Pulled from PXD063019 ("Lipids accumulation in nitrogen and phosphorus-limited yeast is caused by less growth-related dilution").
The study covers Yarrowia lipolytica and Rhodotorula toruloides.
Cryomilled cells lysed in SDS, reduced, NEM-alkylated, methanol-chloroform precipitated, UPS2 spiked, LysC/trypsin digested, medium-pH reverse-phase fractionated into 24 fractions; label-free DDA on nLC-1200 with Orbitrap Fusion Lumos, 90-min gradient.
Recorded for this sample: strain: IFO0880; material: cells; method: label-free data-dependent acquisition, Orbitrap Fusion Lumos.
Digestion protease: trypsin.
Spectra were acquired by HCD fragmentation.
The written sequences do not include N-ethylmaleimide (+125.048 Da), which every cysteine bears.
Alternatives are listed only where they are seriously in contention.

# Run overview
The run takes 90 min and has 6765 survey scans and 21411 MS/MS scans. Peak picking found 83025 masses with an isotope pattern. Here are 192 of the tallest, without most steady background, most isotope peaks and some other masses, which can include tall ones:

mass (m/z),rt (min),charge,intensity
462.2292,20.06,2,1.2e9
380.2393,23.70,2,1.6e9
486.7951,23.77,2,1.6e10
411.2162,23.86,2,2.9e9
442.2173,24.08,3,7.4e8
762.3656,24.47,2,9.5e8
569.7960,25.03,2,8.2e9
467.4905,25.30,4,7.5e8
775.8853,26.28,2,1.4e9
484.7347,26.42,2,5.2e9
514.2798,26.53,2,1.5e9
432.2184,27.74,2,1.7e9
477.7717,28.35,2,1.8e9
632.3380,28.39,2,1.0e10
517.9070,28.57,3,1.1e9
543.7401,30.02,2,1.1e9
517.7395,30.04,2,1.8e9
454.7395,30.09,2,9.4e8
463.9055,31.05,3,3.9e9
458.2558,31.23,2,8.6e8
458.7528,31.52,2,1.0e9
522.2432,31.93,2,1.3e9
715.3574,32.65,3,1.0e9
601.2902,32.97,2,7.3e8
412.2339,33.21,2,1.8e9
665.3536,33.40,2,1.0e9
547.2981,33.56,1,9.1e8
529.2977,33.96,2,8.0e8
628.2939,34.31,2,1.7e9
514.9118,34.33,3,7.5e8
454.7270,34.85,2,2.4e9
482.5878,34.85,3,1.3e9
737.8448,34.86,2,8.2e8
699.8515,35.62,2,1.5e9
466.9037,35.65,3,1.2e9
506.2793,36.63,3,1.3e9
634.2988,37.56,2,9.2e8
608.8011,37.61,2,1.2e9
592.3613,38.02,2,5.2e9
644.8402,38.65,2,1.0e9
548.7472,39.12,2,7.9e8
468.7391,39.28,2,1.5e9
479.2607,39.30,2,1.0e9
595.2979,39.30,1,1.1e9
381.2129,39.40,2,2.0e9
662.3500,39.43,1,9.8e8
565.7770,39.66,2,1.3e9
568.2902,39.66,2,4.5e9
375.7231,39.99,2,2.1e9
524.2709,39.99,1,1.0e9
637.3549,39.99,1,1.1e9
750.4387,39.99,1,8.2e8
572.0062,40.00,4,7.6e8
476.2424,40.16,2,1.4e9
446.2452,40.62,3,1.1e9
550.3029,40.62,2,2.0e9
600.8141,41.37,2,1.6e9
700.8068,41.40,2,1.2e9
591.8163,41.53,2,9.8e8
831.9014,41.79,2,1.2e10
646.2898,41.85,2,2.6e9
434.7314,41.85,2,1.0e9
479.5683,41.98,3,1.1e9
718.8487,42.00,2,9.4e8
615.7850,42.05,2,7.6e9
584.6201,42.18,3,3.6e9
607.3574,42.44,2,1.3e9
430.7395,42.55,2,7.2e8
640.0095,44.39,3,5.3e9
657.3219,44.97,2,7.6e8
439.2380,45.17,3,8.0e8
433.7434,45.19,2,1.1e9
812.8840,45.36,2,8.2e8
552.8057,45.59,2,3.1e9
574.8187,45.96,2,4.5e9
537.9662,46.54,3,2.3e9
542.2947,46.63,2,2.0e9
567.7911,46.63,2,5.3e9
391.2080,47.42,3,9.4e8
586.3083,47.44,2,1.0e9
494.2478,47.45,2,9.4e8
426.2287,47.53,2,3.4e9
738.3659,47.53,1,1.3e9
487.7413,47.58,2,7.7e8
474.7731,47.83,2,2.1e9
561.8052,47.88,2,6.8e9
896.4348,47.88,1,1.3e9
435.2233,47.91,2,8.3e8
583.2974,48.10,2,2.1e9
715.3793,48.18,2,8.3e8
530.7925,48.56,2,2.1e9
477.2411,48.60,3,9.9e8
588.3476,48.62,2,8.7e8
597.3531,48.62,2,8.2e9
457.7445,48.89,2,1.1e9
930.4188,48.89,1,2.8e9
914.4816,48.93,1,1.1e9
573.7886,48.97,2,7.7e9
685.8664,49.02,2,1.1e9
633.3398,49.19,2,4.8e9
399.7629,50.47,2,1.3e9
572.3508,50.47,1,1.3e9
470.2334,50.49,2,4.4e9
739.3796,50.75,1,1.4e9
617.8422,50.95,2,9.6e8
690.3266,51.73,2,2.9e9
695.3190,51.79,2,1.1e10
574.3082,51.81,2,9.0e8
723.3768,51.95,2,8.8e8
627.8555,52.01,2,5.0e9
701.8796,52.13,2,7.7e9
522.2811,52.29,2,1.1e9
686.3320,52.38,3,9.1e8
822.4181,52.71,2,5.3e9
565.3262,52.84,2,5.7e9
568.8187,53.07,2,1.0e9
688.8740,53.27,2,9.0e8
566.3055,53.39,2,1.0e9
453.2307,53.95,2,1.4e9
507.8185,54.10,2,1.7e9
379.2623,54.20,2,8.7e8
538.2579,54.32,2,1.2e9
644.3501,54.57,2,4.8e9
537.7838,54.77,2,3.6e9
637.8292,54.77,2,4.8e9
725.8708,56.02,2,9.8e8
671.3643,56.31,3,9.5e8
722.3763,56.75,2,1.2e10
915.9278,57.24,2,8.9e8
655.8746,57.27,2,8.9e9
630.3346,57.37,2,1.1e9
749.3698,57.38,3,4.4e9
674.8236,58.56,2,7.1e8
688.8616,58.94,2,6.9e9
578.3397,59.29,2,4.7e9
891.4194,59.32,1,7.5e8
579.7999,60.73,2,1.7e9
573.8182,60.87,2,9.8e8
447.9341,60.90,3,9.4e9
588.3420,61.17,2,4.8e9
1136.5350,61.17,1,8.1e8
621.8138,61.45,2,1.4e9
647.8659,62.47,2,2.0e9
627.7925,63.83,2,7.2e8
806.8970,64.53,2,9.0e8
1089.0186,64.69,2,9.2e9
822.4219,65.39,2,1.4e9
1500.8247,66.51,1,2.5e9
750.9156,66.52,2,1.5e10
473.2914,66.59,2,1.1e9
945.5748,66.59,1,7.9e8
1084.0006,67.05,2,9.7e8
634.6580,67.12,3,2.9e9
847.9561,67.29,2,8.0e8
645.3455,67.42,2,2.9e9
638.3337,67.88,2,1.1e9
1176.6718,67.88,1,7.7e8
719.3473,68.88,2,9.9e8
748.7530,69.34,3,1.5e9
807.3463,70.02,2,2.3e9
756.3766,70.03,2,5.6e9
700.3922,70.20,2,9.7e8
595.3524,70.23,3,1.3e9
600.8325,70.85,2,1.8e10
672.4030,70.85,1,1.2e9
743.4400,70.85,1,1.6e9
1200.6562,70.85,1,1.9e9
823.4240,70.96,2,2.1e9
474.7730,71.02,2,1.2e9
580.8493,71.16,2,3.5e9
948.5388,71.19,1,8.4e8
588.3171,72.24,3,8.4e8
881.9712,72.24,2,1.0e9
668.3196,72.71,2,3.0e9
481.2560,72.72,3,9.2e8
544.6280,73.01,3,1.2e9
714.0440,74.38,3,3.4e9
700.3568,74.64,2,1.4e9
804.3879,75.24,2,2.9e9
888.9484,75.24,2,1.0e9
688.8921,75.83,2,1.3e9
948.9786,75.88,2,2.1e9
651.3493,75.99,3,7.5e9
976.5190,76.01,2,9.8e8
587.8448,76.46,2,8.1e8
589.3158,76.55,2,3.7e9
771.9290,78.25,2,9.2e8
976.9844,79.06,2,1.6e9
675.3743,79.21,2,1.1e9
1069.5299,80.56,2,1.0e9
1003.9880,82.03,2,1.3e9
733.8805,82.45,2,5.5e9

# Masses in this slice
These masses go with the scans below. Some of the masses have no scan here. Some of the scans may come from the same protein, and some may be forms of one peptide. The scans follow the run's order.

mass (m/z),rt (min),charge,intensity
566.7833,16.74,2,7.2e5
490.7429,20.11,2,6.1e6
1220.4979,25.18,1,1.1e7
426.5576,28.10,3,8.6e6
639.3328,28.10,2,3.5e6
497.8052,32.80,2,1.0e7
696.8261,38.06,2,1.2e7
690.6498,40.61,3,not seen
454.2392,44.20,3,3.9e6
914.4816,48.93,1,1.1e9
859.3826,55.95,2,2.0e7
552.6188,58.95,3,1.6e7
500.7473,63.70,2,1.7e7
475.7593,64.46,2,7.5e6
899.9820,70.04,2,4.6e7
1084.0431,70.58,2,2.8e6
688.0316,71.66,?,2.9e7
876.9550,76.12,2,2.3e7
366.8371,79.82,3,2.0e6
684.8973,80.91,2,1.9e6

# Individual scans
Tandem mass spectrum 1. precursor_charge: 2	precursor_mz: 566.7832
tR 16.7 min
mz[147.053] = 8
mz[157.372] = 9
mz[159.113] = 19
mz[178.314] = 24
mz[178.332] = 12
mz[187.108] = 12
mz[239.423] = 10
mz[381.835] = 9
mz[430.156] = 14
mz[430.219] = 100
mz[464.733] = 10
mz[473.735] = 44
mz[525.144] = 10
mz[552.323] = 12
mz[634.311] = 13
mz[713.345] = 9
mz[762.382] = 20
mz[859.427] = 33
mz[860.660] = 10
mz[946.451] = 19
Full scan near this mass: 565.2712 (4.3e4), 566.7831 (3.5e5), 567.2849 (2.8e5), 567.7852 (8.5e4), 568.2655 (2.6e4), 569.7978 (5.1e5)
Ranked matches: {"SVSPGASSSTPR": "90%"}
From: FGENESH: predicted gene_7.9 protein (FGENESH: predicted gene_7.9, A0A0K3CFM0)
Explained peaks: 430.219 -> y9^2+; 473.735 -> y10^2+; 859.427 -> y9; 762.382 -> y8; 159.113 -> a2; 946.451 -> y10; 634.311 -> y6; 187.108 -> b2; 464.733 -> y10-18^2+

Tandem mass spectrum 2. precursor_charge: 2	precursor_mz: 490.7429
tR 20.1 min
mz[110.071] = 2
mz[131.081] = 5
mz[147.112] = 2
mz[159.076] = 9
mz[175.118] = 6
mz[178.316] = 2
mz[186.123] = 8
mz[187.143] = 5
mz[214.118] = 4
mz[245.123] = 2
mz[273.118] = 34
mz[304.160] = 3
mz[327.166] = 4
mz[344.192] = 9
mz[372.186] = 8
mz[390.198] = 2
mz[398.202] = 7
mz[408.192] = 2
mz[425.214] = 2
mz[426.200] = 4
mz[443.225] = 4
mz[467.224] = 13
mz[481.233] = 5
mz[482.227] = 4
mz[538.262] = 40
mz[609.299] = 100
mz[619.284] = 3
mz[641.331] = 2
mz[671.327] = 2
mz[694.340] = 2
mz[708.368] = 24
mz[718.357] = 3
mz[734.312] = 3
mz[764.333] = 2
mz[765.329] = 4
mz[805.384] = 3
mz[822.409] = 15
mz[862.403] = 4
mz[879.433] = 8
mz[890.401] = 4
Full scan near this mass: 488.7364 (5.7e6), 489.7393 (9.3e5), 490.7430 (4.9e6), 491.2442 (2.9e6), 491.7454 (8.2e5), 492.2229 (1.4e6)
Ranked matches: {"TGNVAAYER": "99%"}
From: Cytoplasmic dynein light intermediate chain 1 (Rt10032_c19g6194, A0A511KP77)
Explained peaks: 609.299 -> y5; 538.262 -> y4; 273.118 -> b3; 708.368 -> y6; 822.409 -> y7; 467.224 -> y3; 159.076 -> b2; 344.192 -> a4; 186.123 -> int NV-28; 372.186 -> b4; 879.433 -> y8; 175.118 -> y1; 131.081 -> a2; 862.403 -> y8-17; 443.225 -> b5; 482.227 -> precursor-17^2+; 426.200 -> b5-17; 214.118 -> int NV; 805.384 -> y7-17; 304.160 -> y2; 245.123 -> a3; 425.214 -> b5-18

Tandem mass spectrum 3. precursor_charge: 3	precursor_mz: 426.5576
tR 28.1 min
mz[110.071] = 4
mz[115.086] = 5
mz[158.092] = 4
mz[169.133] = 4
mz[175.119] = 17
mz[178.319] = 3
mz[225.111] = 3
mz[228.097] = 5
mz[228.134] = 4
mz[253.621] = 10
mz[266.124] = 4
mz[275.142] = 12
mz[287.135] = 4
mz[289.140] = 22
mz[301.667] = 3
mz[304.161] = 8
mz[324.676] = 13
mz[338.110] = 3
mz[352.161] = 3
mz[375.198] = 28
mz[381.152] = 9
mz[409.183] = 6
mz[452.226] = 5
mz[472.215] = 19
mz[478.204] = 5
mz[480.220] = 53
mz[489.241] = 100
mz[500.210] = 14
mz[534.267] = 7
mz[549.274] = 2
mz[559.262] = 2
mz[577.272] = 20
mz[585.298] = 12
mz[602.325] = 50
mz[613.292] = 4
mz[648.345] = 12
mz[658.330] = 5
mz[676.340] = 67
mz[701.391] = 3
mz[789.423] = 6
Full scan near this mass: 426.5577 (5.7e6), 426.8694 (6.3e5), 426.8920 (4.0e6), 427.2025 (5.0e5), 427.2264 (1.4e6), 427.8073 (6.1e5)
Ranked matches: {"VDHGAPVLNAER": "99%"}
From: AMP deaminase (FGENESH: predicted gene_16.110, A0A0K3CQE8)
Explained peaks: 489.241 -> y4; 676.340 -> b7; 480.220 -> b5; 602.325 -> y5; 375.198 -> y3; 289.140 -> b6^2+; 577.272 -> b6; 472.215 -> y4-17; 175.119 -> y1; 585.298 -> y5-17; 648.345 -> a7; 381.152 -> int DHGA; 304.161 -> y2; 409.183 -> b4; 789.423 -> b8; 658.330 -> b7-18; 452.226 -> a5; 158.092 -> y1-17; 266.124 -> int HGA; 110.071 -> immonium H; 228.134 -> int LN; 287.135 -> y2-17; 701.391 -> y6; 352.161 -> b3; 301.667 -> y5^2+; 559.262 -> b6-18; 549.274 -> a6

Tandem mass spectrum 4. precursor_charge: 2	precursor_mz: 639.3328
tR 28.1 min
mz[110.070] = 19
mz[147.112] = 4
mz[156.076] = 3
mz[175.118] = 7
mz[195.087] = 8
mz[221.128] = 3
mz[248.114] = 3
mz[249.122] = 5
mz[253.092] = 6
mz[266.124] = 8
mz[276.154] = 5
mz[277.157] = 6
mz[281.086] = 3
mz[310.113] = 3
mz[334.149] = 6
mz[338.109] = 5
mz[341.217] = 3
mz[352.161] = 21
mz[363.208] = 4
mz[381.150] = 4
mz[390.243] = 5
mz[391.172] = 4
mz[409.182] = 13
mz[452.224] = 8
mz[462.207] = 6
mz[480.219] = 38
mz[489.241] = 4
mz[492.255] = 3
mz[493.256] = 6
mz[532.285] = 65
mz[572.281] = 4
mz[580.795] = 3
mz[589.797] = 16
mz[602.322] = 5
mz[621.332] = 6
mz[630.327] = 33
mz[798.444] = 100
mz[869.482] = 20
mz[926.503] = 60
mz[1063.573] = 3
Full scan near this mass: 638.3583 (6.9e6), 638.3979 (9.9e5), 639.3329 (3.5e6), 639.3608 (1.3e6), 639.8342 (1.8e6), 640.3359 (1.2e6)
Same neutral mass as scan 3, at another charge and at about the same time. The peaks in common include scan 3's b3, b4, b5, y1, y4 and y5.
Ranked matches: {"VDHGAPVLNAER": "80%", "VDHGAPVLDAQR": "20%"}
From: AMP deaminase (FGENESH: predicted gene_16.110, A0A0K3CQE8), if the peptide is right
Explained peaks under the best match: 798.444 -> y7; 532.285 -> y10^2+; 926.503 -> y9; 480.219 -> b5; 630.327 -> precursor-18^2+; 352.161 -> b3; 869.482 -> y8; 110.070 -> immonium H; 589.797 -> y11^2+; 409.182 -> b4; 266.124 -> int HGA; 195.087 -> int HG; 452.224 -> a5; 175.118 -> y1; 253.092 -> int DH; 334.149 -> b3-18; 462.207 -> b5-18; 602.322 -> y5; 381.150 -> int DHGA; 391.172 -> b4-18; 489.241 -> y4; 580.795 -> y11-18^2+; 310.113 -> int DHG

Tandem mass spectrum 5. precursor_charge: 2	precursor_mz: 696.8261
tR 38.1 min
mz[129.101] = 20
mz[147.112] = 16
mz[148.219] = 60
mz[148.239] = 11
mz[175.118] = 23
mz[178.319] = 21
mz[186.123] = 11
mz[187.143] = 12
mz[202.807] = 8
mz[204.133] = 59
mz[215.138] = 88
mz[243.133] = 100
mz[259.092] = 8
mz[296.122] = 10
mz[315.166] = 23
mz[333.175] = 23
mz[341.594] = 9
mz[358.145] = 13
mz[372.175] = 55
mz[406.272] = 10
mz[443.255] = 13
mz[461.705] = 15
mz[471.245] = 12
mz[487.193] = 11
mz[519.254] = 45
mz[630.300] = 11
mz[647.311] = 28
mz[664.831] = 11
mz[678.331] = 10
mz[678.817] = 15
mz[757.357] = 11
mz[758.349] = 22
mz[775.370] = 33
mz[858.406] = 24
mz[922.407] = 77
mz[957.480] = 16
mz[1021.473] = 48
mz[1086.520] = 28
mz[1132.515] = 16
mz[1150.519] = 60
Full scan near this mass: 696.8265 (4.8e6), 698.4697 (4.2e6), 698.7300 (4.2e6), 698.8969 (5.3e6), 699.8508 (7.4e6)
Ranked matches: {"LEEVM(ox)QQWEGK": "99%"}
From: Adenine deaminase (FGENESH: predicted gene_9.407, A0A0K3CL68)
Explained peaks: 243.133 -> b2; 215.138 -> a2; 922.407 -> y7; 1150.519 -> y9; 204.133 -> y2; 372.175 -> b3; 1021.473 -> y8; 519.254 -> y4; 775.370 -> y6; 647.311 -> y5; 1086.520 -> y9-64; 858.406 -> y7-64; 333.175 -> y3; 315.166 -> y3-18; 758.349 -> y6-17; 129.101 -> y1-18; 147.112 -> y1; 957.480 -> y8-64; 461.705 -> y7^2+; 471.245 -> b4; 186.123 -> y2-18; 757.357 -> y6-18; 259.092 -> int EE

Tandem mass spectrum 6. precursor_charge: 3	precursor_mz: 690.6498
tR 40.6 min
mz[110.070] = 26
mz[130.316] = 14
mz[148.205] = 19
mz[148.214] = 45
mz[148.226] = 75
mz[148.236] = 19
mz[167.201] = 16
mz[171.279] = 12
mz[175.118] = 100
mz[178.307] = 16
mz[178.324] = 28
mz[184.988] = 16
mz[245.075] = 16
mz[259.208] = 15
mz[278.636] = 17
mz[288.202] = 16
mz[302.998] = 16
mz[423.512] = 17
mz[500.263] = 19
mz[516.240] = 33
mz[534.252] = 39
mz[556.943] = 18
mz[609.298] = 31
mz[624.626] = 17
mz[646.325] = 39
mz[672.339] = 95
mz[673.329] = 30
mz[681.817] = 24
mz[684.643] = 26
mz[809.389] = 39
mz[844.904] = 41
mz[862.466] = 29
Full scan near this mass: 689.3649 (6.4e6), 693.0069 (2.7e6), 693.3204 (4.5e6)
Ranked matches: none found

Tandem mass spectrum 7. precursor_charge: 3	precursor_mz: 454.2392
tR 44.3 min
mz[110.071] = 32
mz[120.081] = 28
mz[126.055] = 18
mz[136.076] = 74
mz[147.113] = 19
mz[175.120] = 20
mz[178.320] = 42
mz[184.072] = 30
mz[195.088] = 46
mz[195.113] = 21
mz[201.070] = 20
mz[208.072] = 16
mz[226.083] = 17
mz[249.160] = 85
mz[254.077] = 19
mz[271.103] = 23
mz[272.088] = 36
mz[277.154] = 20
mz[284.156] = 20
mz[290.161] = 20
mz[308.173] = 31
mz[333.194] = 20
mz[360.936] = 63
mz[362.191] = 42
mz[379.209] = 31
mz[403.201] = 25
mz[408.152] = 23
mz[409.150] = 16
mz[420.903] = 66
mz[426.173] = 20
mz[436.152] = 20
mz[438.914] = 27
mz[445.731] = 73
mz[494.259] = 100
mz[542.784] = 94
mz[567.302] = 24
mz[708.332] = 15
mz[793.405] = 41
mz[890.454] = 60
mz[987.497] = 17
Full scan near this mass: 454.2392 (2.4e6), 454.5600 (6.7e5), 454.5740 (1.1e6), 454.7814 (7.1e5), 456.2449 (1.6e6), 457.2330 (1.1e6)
Ranked matches: {"IYPPPPEPHWK": "99%"}
From: AMP deaminase (FGENESH: predicted gene_16.110, A0A0K3CQE8)
Explained peaks: 494.259 -> y8^2+; 542.784 -> y9^2+; 249.160 -> a2; 136.076 -> immonium Y; 445.731 -> y7^2+; 890.454 -> y7; 362.191 -> y9^3+; 793.405 -> y6; 110.071 -> immonium H; 567.302 -> y4; 195.113 -> int PP; 333.194 -> y2; 284.156 -> y4^2+; 277.154 -> b2; 147.113 -> y1; 987.497 -> y8

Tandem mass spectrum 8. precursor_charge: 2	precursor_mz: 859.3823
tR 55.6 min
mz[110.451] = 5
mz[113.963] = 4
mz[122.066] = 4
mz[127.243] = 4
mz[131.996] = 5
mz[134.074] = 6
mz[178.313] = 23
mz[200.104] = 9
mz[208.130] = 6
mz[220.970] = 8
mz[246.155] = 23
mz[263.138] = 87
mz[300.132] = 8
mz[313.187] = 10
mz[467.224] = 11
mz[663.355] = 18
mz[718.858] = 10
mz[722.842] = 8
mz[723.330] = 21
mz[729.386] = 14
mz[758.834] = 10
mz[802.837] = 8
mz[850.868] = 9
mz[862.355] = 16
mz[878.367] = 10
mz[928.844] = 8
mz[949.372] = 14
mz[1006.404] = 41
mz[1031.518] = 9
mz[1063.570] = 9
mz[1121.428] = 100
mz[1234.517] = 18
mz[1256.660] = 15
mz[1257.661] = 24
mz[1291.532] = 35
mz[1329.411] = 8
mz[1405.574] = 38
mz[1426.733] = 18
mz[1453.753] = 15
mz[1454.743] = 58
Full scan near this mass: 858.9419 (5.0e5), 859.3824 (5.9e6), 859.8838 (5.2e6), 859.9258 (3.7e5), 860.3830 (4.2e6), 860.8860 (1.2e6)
Ranked matches: {"IAQNGIDGSWCSDAR": "99%"}
From: Adenine deaminase (FGENESH: predicted gene_9.407, A0A0K3CL68)
Explained peaks: 1121.428 -> y9; 1006.404 -> y8; 1405.574 -> y12; 1291.532 -> y11; 246.155 -> y2; 1234.517 -> y10; 862.355 -> y6; 949.372 -> y7; 467.224 -> b5-17; 313.187 -> b3; 200.104 -> int AQ; 850.868 -> precursor-17^2+; 300.132 -> int QNG; 802.837 -> y14^2+

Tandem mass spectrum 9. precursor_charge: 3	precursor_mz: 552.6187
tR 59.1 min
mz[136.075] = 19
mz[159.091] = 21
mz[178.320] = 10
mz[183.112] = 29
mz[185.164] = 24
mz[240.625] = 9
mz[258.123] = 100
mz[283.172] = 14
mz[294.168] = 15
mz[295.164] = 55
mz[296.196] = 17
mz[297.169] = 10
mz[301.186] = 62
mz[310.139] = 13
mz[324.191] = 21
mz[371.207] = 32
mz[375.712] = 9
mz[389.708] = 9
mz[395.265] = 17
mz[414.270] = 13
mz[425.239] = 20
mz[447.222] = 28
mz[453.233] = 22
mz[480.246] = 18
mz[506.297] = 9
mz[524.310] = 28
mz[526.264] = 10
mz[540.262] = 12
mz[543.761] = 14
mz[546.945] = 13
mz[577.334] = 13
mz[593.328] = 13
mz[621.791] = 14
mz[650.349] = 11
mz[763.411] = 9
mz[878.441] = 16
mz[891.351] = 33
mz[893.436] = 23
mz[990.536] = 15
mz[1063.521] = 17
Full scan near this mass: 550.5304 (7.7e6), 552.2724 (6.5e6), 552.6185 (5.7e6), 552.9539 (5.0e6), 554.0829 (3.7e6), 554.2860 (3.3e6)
Ranked matches: {"RHWLGQDWYLPGK": "99%"}
From: AMP deaminase (FGENESH: predicted gene_16.110, A0A0K3CQE8)
Explained peaks: 301.186 -> y3; 447.222 -> b7^2+; 893.436 -> b7; 159.091 -> immonium W; 136.075 -> immonium Y; 480.246 -> b3; 1063.521 -> y9; 878.441 -> y7; 294.168 -> b2; 621.791 -> b9^2+; 414.270 -> y4; 593.328 -> b4; 577.334 -> y5; 546.945 -> precursor-17^3+; 540.262 -> b8^2+; 650.349 -> b5; 297.169 -> b4^2+; 389.708 -> b6^2+; 240.625 -> b3^2+; 763.411 -> y6

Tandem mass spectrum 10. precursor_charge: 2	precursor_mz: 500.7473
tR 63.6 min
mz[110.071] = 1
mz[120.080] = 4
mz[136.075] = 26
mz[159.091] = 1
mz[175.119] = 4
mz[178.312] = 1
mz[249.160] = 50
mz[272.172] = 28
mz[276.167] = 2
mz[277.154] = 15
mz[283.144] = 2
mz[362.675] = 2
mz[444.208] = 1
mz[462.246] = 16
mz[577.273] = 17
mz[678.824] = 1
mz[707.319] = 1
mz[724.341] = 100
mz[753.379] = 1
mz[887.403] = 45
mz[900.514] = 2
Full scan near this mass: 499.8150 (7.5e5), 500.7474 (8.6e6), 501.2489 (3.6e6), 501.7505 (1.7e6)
Ranked matches: {"IYFDWTR": "99%"}
From: BY PROTMAP: gi|342321647|gb|EGU13579.1| Lipolytic enzyme, G-D-S-L family [Rhodotorula glutinis ATCC 204091] (FGENESH: predicted gene_3.671, A0A0K3C9E7)
Explained peaks: 724.341 -> y5; 249.160 -> a2; 887.403 -> y6; 136.075 -> immonium Y; 577.273 -> y4; 462.246 -> y3; 277.154 -> b2; 120.080 -> immonium F; 175.119 -> y1; 276.167 -> y2; 362.675 -> y5^2+; 159.091 -> immonium W; 444.208 -> y6^2+; 707.319 -> b5-18

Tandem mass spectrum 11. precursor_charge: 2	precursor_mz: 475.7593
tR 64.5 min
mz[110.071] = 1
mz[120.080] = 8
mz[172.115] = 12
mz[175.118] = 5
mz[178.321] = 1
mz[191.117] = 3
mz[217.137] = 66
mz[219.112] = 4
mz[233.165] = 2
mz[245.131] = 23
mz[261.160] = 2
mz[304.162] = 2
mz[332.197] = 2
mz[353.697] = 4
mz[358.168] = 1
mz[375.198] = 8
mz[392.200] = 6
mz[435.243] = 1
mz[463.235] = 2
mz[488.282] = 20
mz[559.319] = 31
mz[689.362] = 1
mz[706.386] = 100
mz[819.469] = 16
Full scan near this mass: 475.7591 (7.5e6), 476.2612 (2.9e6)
Ranked matches: {"MLFALAER": "99%"}
From: Adenine deaminase (FGENESH: predicted gene_9.407, A0A0K3CL68)
Explained peaks: 706.386 -> y6; 217.137 -> a2; 559.319 -> y5; 245.131 -> b2; 488.282 -> y4; 819.469 -> y7; 375.198 -> y3; 120.080 -> immonium F; 392.200 -> b3; 175.118 -> y1; 353.697 -> y6^2+; 219.112 -> int FA; 191.117 -> int FA-28; 332.197 -> int LFA; 233.165 -> int LF-28; 304.162 -> y2; 463.235 -> b4; 261.160 -> int LF; 689.362 -> y6-17; 435.243 -> a4; 358.168 -> y3-17

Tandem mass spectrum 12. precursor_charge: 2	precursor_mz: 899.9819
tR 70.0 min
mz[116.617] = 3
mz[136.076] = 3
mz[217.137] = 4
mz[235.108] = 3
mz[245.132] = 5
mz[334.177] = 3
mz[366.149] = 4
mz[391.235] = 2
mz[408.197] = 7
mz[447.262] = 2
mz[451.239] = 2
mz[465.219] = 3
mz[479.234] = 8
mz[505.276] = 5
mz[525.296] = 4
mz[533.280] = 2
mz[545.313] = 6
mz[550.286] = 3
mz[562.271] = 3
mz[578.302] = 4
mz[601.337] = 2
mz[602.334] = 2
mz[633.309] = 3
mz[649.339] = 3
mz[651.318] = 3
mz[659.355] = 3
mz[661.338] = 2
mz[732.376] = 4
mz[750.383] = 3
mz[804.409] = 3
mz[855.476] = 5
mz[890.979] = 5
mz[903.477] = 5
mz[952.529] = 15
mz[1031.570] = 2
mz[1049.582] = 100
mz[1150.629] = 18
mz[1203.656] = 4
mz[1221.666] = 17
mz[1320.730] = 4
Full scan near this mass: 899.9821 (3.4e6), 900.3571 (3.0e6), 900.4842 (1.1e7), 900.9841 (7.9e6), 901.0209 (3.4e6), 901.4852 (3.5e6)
Ranked matches: {"LMYAVATPPPVNPAMVK": "99%"}
From: YL1 nuclear protein-domain containing protein (FGENESH: predicted gene_12.40, A0A0K3CK03)
Explained peaks: 1049.582 -> y10; 1150.629 -> y11; 1221.666 -> y12; 952.529 -> y9; 479.234 -> b4; 408.197 -> b3; 545.313 -> y5; 245.132 -> b2; 505.276 -> int PPPVN; 855.476 -> y8; 890.979 -> precursor-18^2+; 732.376 -> b7-18; 1203.656 -> y12-18; 1320.730 -> y13; 366.149 -> int MYA; 578.302 -> b5; 525.296 -> y10^2+; 217.137 -> a2; 334.177 -> int YAV; 750.383 -> b7; 659.355 -> y6; 649.339 -> b6; 136.076 -> immonium Y; 235.108 -> int YA; 465.219 -> int MYAV; 602.334 -> y12-18^2+; 391.235 -> int PPPV; 451.239 -> a4

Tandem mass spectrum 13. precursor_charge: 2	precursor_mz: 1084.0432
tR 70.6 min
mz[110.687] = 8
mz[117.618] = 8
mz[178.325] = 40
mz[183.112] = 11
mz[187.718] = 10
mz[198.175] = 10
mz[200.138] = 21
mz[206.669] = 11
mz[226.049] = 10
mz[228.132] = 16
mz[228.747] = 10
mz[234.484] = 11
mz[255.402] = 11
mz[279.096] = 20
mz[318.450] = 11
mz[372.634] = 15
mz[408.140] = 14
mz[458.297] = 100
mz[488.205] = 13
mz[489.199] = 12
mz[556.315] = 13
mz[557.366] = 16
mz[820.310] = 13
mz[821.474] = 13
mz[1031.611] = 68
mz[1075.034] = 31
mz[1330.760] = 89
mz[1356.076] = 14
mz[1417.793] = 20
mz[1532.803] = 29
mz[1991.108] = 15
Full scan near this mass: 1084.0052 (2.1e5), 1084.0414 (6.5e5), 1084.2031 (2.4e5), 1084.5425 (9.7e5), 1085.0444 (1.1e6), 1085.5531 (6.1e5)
Ranked matches: {"QVYDEDSPTTPLYTVPTLK": "70%", "QVYDEDSPTTPLYTVPTIK": "20%"}
From: AMP deaminase (FGENESH: predicted gene_16.110, A0A0K3CQE8)
Explained peaks under the best match: 458.297 -> y4; 1330.760 -> y12; 1031.611 -> y9; 1075.034 -> precursor-18^2+; 200.138 -> a2; 1417.793 -> y13; 279.096 -> int YD; 557.366 -> y5; 228.132 -> b2; 408.140 -> int YDE; 821.474 -> y7; 489.199 -> b4-17

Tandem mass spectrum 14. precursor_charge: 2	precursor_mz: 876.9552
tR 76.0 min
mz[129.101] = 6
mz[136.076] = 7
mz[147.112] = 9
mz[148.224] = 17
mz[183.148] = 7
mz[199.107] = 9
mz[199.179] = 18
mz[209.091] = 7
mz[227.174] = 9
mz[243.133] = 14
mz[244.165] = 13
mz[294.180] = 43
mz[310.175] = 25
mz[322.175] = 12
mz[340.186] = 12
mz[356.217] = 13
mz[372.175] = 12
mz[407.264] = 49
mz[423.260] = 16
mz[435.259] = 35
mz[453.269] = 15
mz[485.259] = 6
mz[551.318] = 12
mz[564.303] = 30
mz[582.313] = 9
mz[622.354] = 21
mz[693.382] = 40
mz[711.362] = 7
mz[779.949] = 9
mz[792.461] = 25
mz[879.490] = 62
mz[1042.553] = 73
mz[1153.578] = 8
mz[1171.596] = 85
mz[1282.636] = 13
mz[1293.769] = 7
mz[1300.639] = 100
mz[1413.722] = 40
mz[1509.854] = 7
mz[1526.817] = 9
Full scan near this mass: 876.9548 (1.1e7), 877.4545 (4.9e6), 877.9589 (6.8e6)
Ranked matches: {"EPLLEEYSVAAQIYK": "99%"}
From: AMP deaminase (FGENESH: predicted gene_16.110, A0A0K3CQE8)
Explained peaks: 1300.639 -> y11; 1171.596 -> y10; 1042.553 -> y9; 879.490 -> y8; 1413.722 -> y12; 435.259 -> b4-18; 564.303 -> b5-18; 310.175 -> y2; 792.461 -> y7; 622.354 -> y5; 199.179 -> int LL-28; 423.260 -> y3; 453.269 -> b4; 243.133 -> int LE; 1282.636 -> y11-18; 356.217 -> int LLE; 551.318 -> y4; 372.175 -> int LEE; 322.175 -> b3-18; 340.186 -> b3; 199.107 -> a2; 147.112 -> y1; 1526.817 -> y13; 227.174 -> int LL; 582.313 -> b5; 1153.578 -> y10-18; 711.362 -> b6; 136.076 -> immonium Y; 209.091 -> b2-18; 485.259 -> int LLEE; 129.101 -> y1-18

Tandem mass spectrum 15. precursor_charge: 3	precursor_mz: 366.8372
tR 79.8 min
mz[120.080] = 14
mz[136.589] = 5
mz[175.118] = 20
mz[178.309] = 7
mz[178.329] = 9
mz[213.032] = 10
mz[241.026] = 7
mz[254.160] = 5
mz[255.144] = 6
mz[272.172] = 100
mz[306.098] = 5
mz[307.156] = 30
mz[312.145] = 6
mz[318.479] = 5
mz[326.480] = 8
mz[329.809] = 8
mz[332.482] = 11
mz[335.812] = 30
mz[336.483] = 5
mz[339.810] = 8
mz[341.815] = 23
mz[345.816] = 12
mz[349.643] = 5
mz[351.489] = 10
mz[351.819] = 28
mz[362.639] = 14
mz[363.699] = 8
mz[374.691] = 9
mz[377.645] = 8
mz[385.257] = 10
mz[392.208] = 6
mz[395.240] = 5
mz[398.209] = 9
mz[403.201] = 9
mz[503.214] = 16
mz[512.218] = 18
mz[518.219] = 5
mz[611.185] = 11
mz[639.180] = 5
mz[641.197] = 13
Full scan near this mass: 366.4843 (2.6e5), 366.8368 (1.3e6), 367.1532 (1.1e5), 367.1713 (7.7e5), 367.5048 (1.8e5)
Ranked matches: none found

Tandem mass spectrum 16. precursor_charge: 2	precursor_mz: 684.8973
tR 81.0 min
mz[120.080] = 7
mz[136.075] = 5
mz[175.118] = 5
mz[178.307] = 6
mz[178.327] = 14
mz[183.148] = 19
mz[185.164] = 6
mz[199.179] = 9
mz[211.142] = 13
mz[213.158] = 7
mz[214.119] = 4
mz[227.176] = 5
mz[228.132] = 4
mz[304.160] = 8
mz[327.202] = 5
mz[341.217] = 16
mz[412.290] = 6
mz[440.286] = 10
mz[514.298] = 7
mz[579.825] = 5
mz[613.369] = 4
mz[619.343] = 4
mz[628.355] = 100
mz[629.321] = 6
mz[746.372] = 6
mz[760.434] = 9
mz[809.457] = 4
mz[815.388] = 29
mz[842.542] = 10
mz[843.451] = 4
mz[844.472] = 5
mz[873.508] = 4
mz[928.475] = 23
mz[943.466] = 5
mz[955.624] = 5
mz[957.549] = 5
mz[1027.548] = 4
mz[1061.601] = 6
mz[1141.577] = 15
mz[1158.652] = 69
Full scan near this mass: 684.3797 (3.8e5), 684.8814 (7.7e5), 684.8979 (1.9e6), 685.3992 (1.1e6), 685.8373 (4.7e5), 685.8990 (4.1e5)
Ranked matches: {"LPPTSLFVPLER": "99%"}
From: Cytidyltransferase-like domain-containing protein (AAT19DRAFT_14849, A0A2T0A996)
Explained peaks: 628.355 -> y11^2+; 1158.652 -> y10; 183.148 -> a2; 211.142 -> b2; 760.434 -> y6; 304.160 -> y2; 120.080 -> immonium F; 514.298 -> y4; 1061.601 -> y9; 175.118 -> y1; 579.825 -> y10^2+; 619.343 -> y11-18^2+; 613.369 -> y5; 873.508 -> y7

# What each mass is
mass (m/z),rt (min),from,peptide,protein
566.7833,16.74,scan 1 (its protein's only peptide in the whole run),SVSPGASSSTPR,FGENESH: predicted gene_7.9 protein (A0A0K3CFM0) (rests on one peptide)
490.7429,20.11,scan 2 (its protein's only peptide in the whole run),TGNVAAYER,Cytoplasmic dynein light intermediate chain 1 (A0A511KP77) (rests on one peptide)
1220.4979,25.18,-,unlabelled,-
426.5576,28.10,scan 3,VDHGAPVLNAER,AMP deaminase (A0A0K3CQE8)
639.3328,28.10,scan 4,VDHGAPVLNAER (uncertain),"AMP deaminase (A0A0K3CQE8), if the peptide is right"
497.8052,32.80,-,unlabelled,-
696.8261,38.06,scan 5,LEEVM(ox)QQWEGK,Adenine deaminase (A0A0K3CL68)
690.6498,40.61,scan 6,unlabelled,-
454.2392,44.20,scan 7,IYPPPPEPHWK,AMP deaminase (A0A0K3CQE8)
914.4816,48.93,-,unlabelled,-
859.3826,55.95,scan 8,IAQNGIDGSWCSDAR,Adenine deaminase (A0A0K3CL68)
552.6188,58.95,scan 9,RHWLGQDWYLPGK,AMP deaminase (A0A0K3CQE8)
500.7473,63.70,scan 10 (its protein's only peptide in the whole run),IYFDWTR,"BY PROTMAP: gi|342321647|gb|EGU13579.1| Lipolytic enzyme, G-D-S-L family [Rhodotorula glutinis ATCC 204091] (A0A0K3C9E7) (rests on one peptide)"
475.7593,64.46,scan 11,MLFALAER,Adenine deaminase (A0A0K3CL68)
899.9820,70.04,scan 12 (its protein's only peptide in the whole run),LMYAVATPPPVNPAMVK,YL1 nuclear protein-domain containing protein (A0A0K3CK03) (rests on one peptide)
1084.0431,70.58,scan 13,QVYDEDSPTTPLYTVPTLK (I or L uncertain),AMP deaminase (A0A0K3CQE8)
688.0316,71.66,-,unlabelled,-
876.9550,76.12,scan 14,EPLLEEYSVAAQIYK,AMP deaminase (A0A0K3CQE8)
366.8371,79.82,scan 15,unlabelled,-
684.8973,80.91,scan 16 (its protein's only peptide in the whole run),LPPTSLFVPLER,Cytidyltransferase-like domain-containing protein (A0A2T0A996) (rests on one peptide)

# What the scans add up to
- Scans 3, 7, 9, 13 and 14: 5 peptides of AMP deaminase (FGENESH: predicted gene_16.110, A0A0K3CQE8). These scans cover residues 180-191, 278-288, 342-360, 780-794 and 819-831 of its 934 residues. Scan 4 may belong here too.
- Scans 5, 8 and 11: 3 peptides of Adenine deaminase (FGENESH: predicted gene_9.407, A0A0K3CL68). These scans cover residues 555-562, 843-857 and 865-875 of its 877 residues.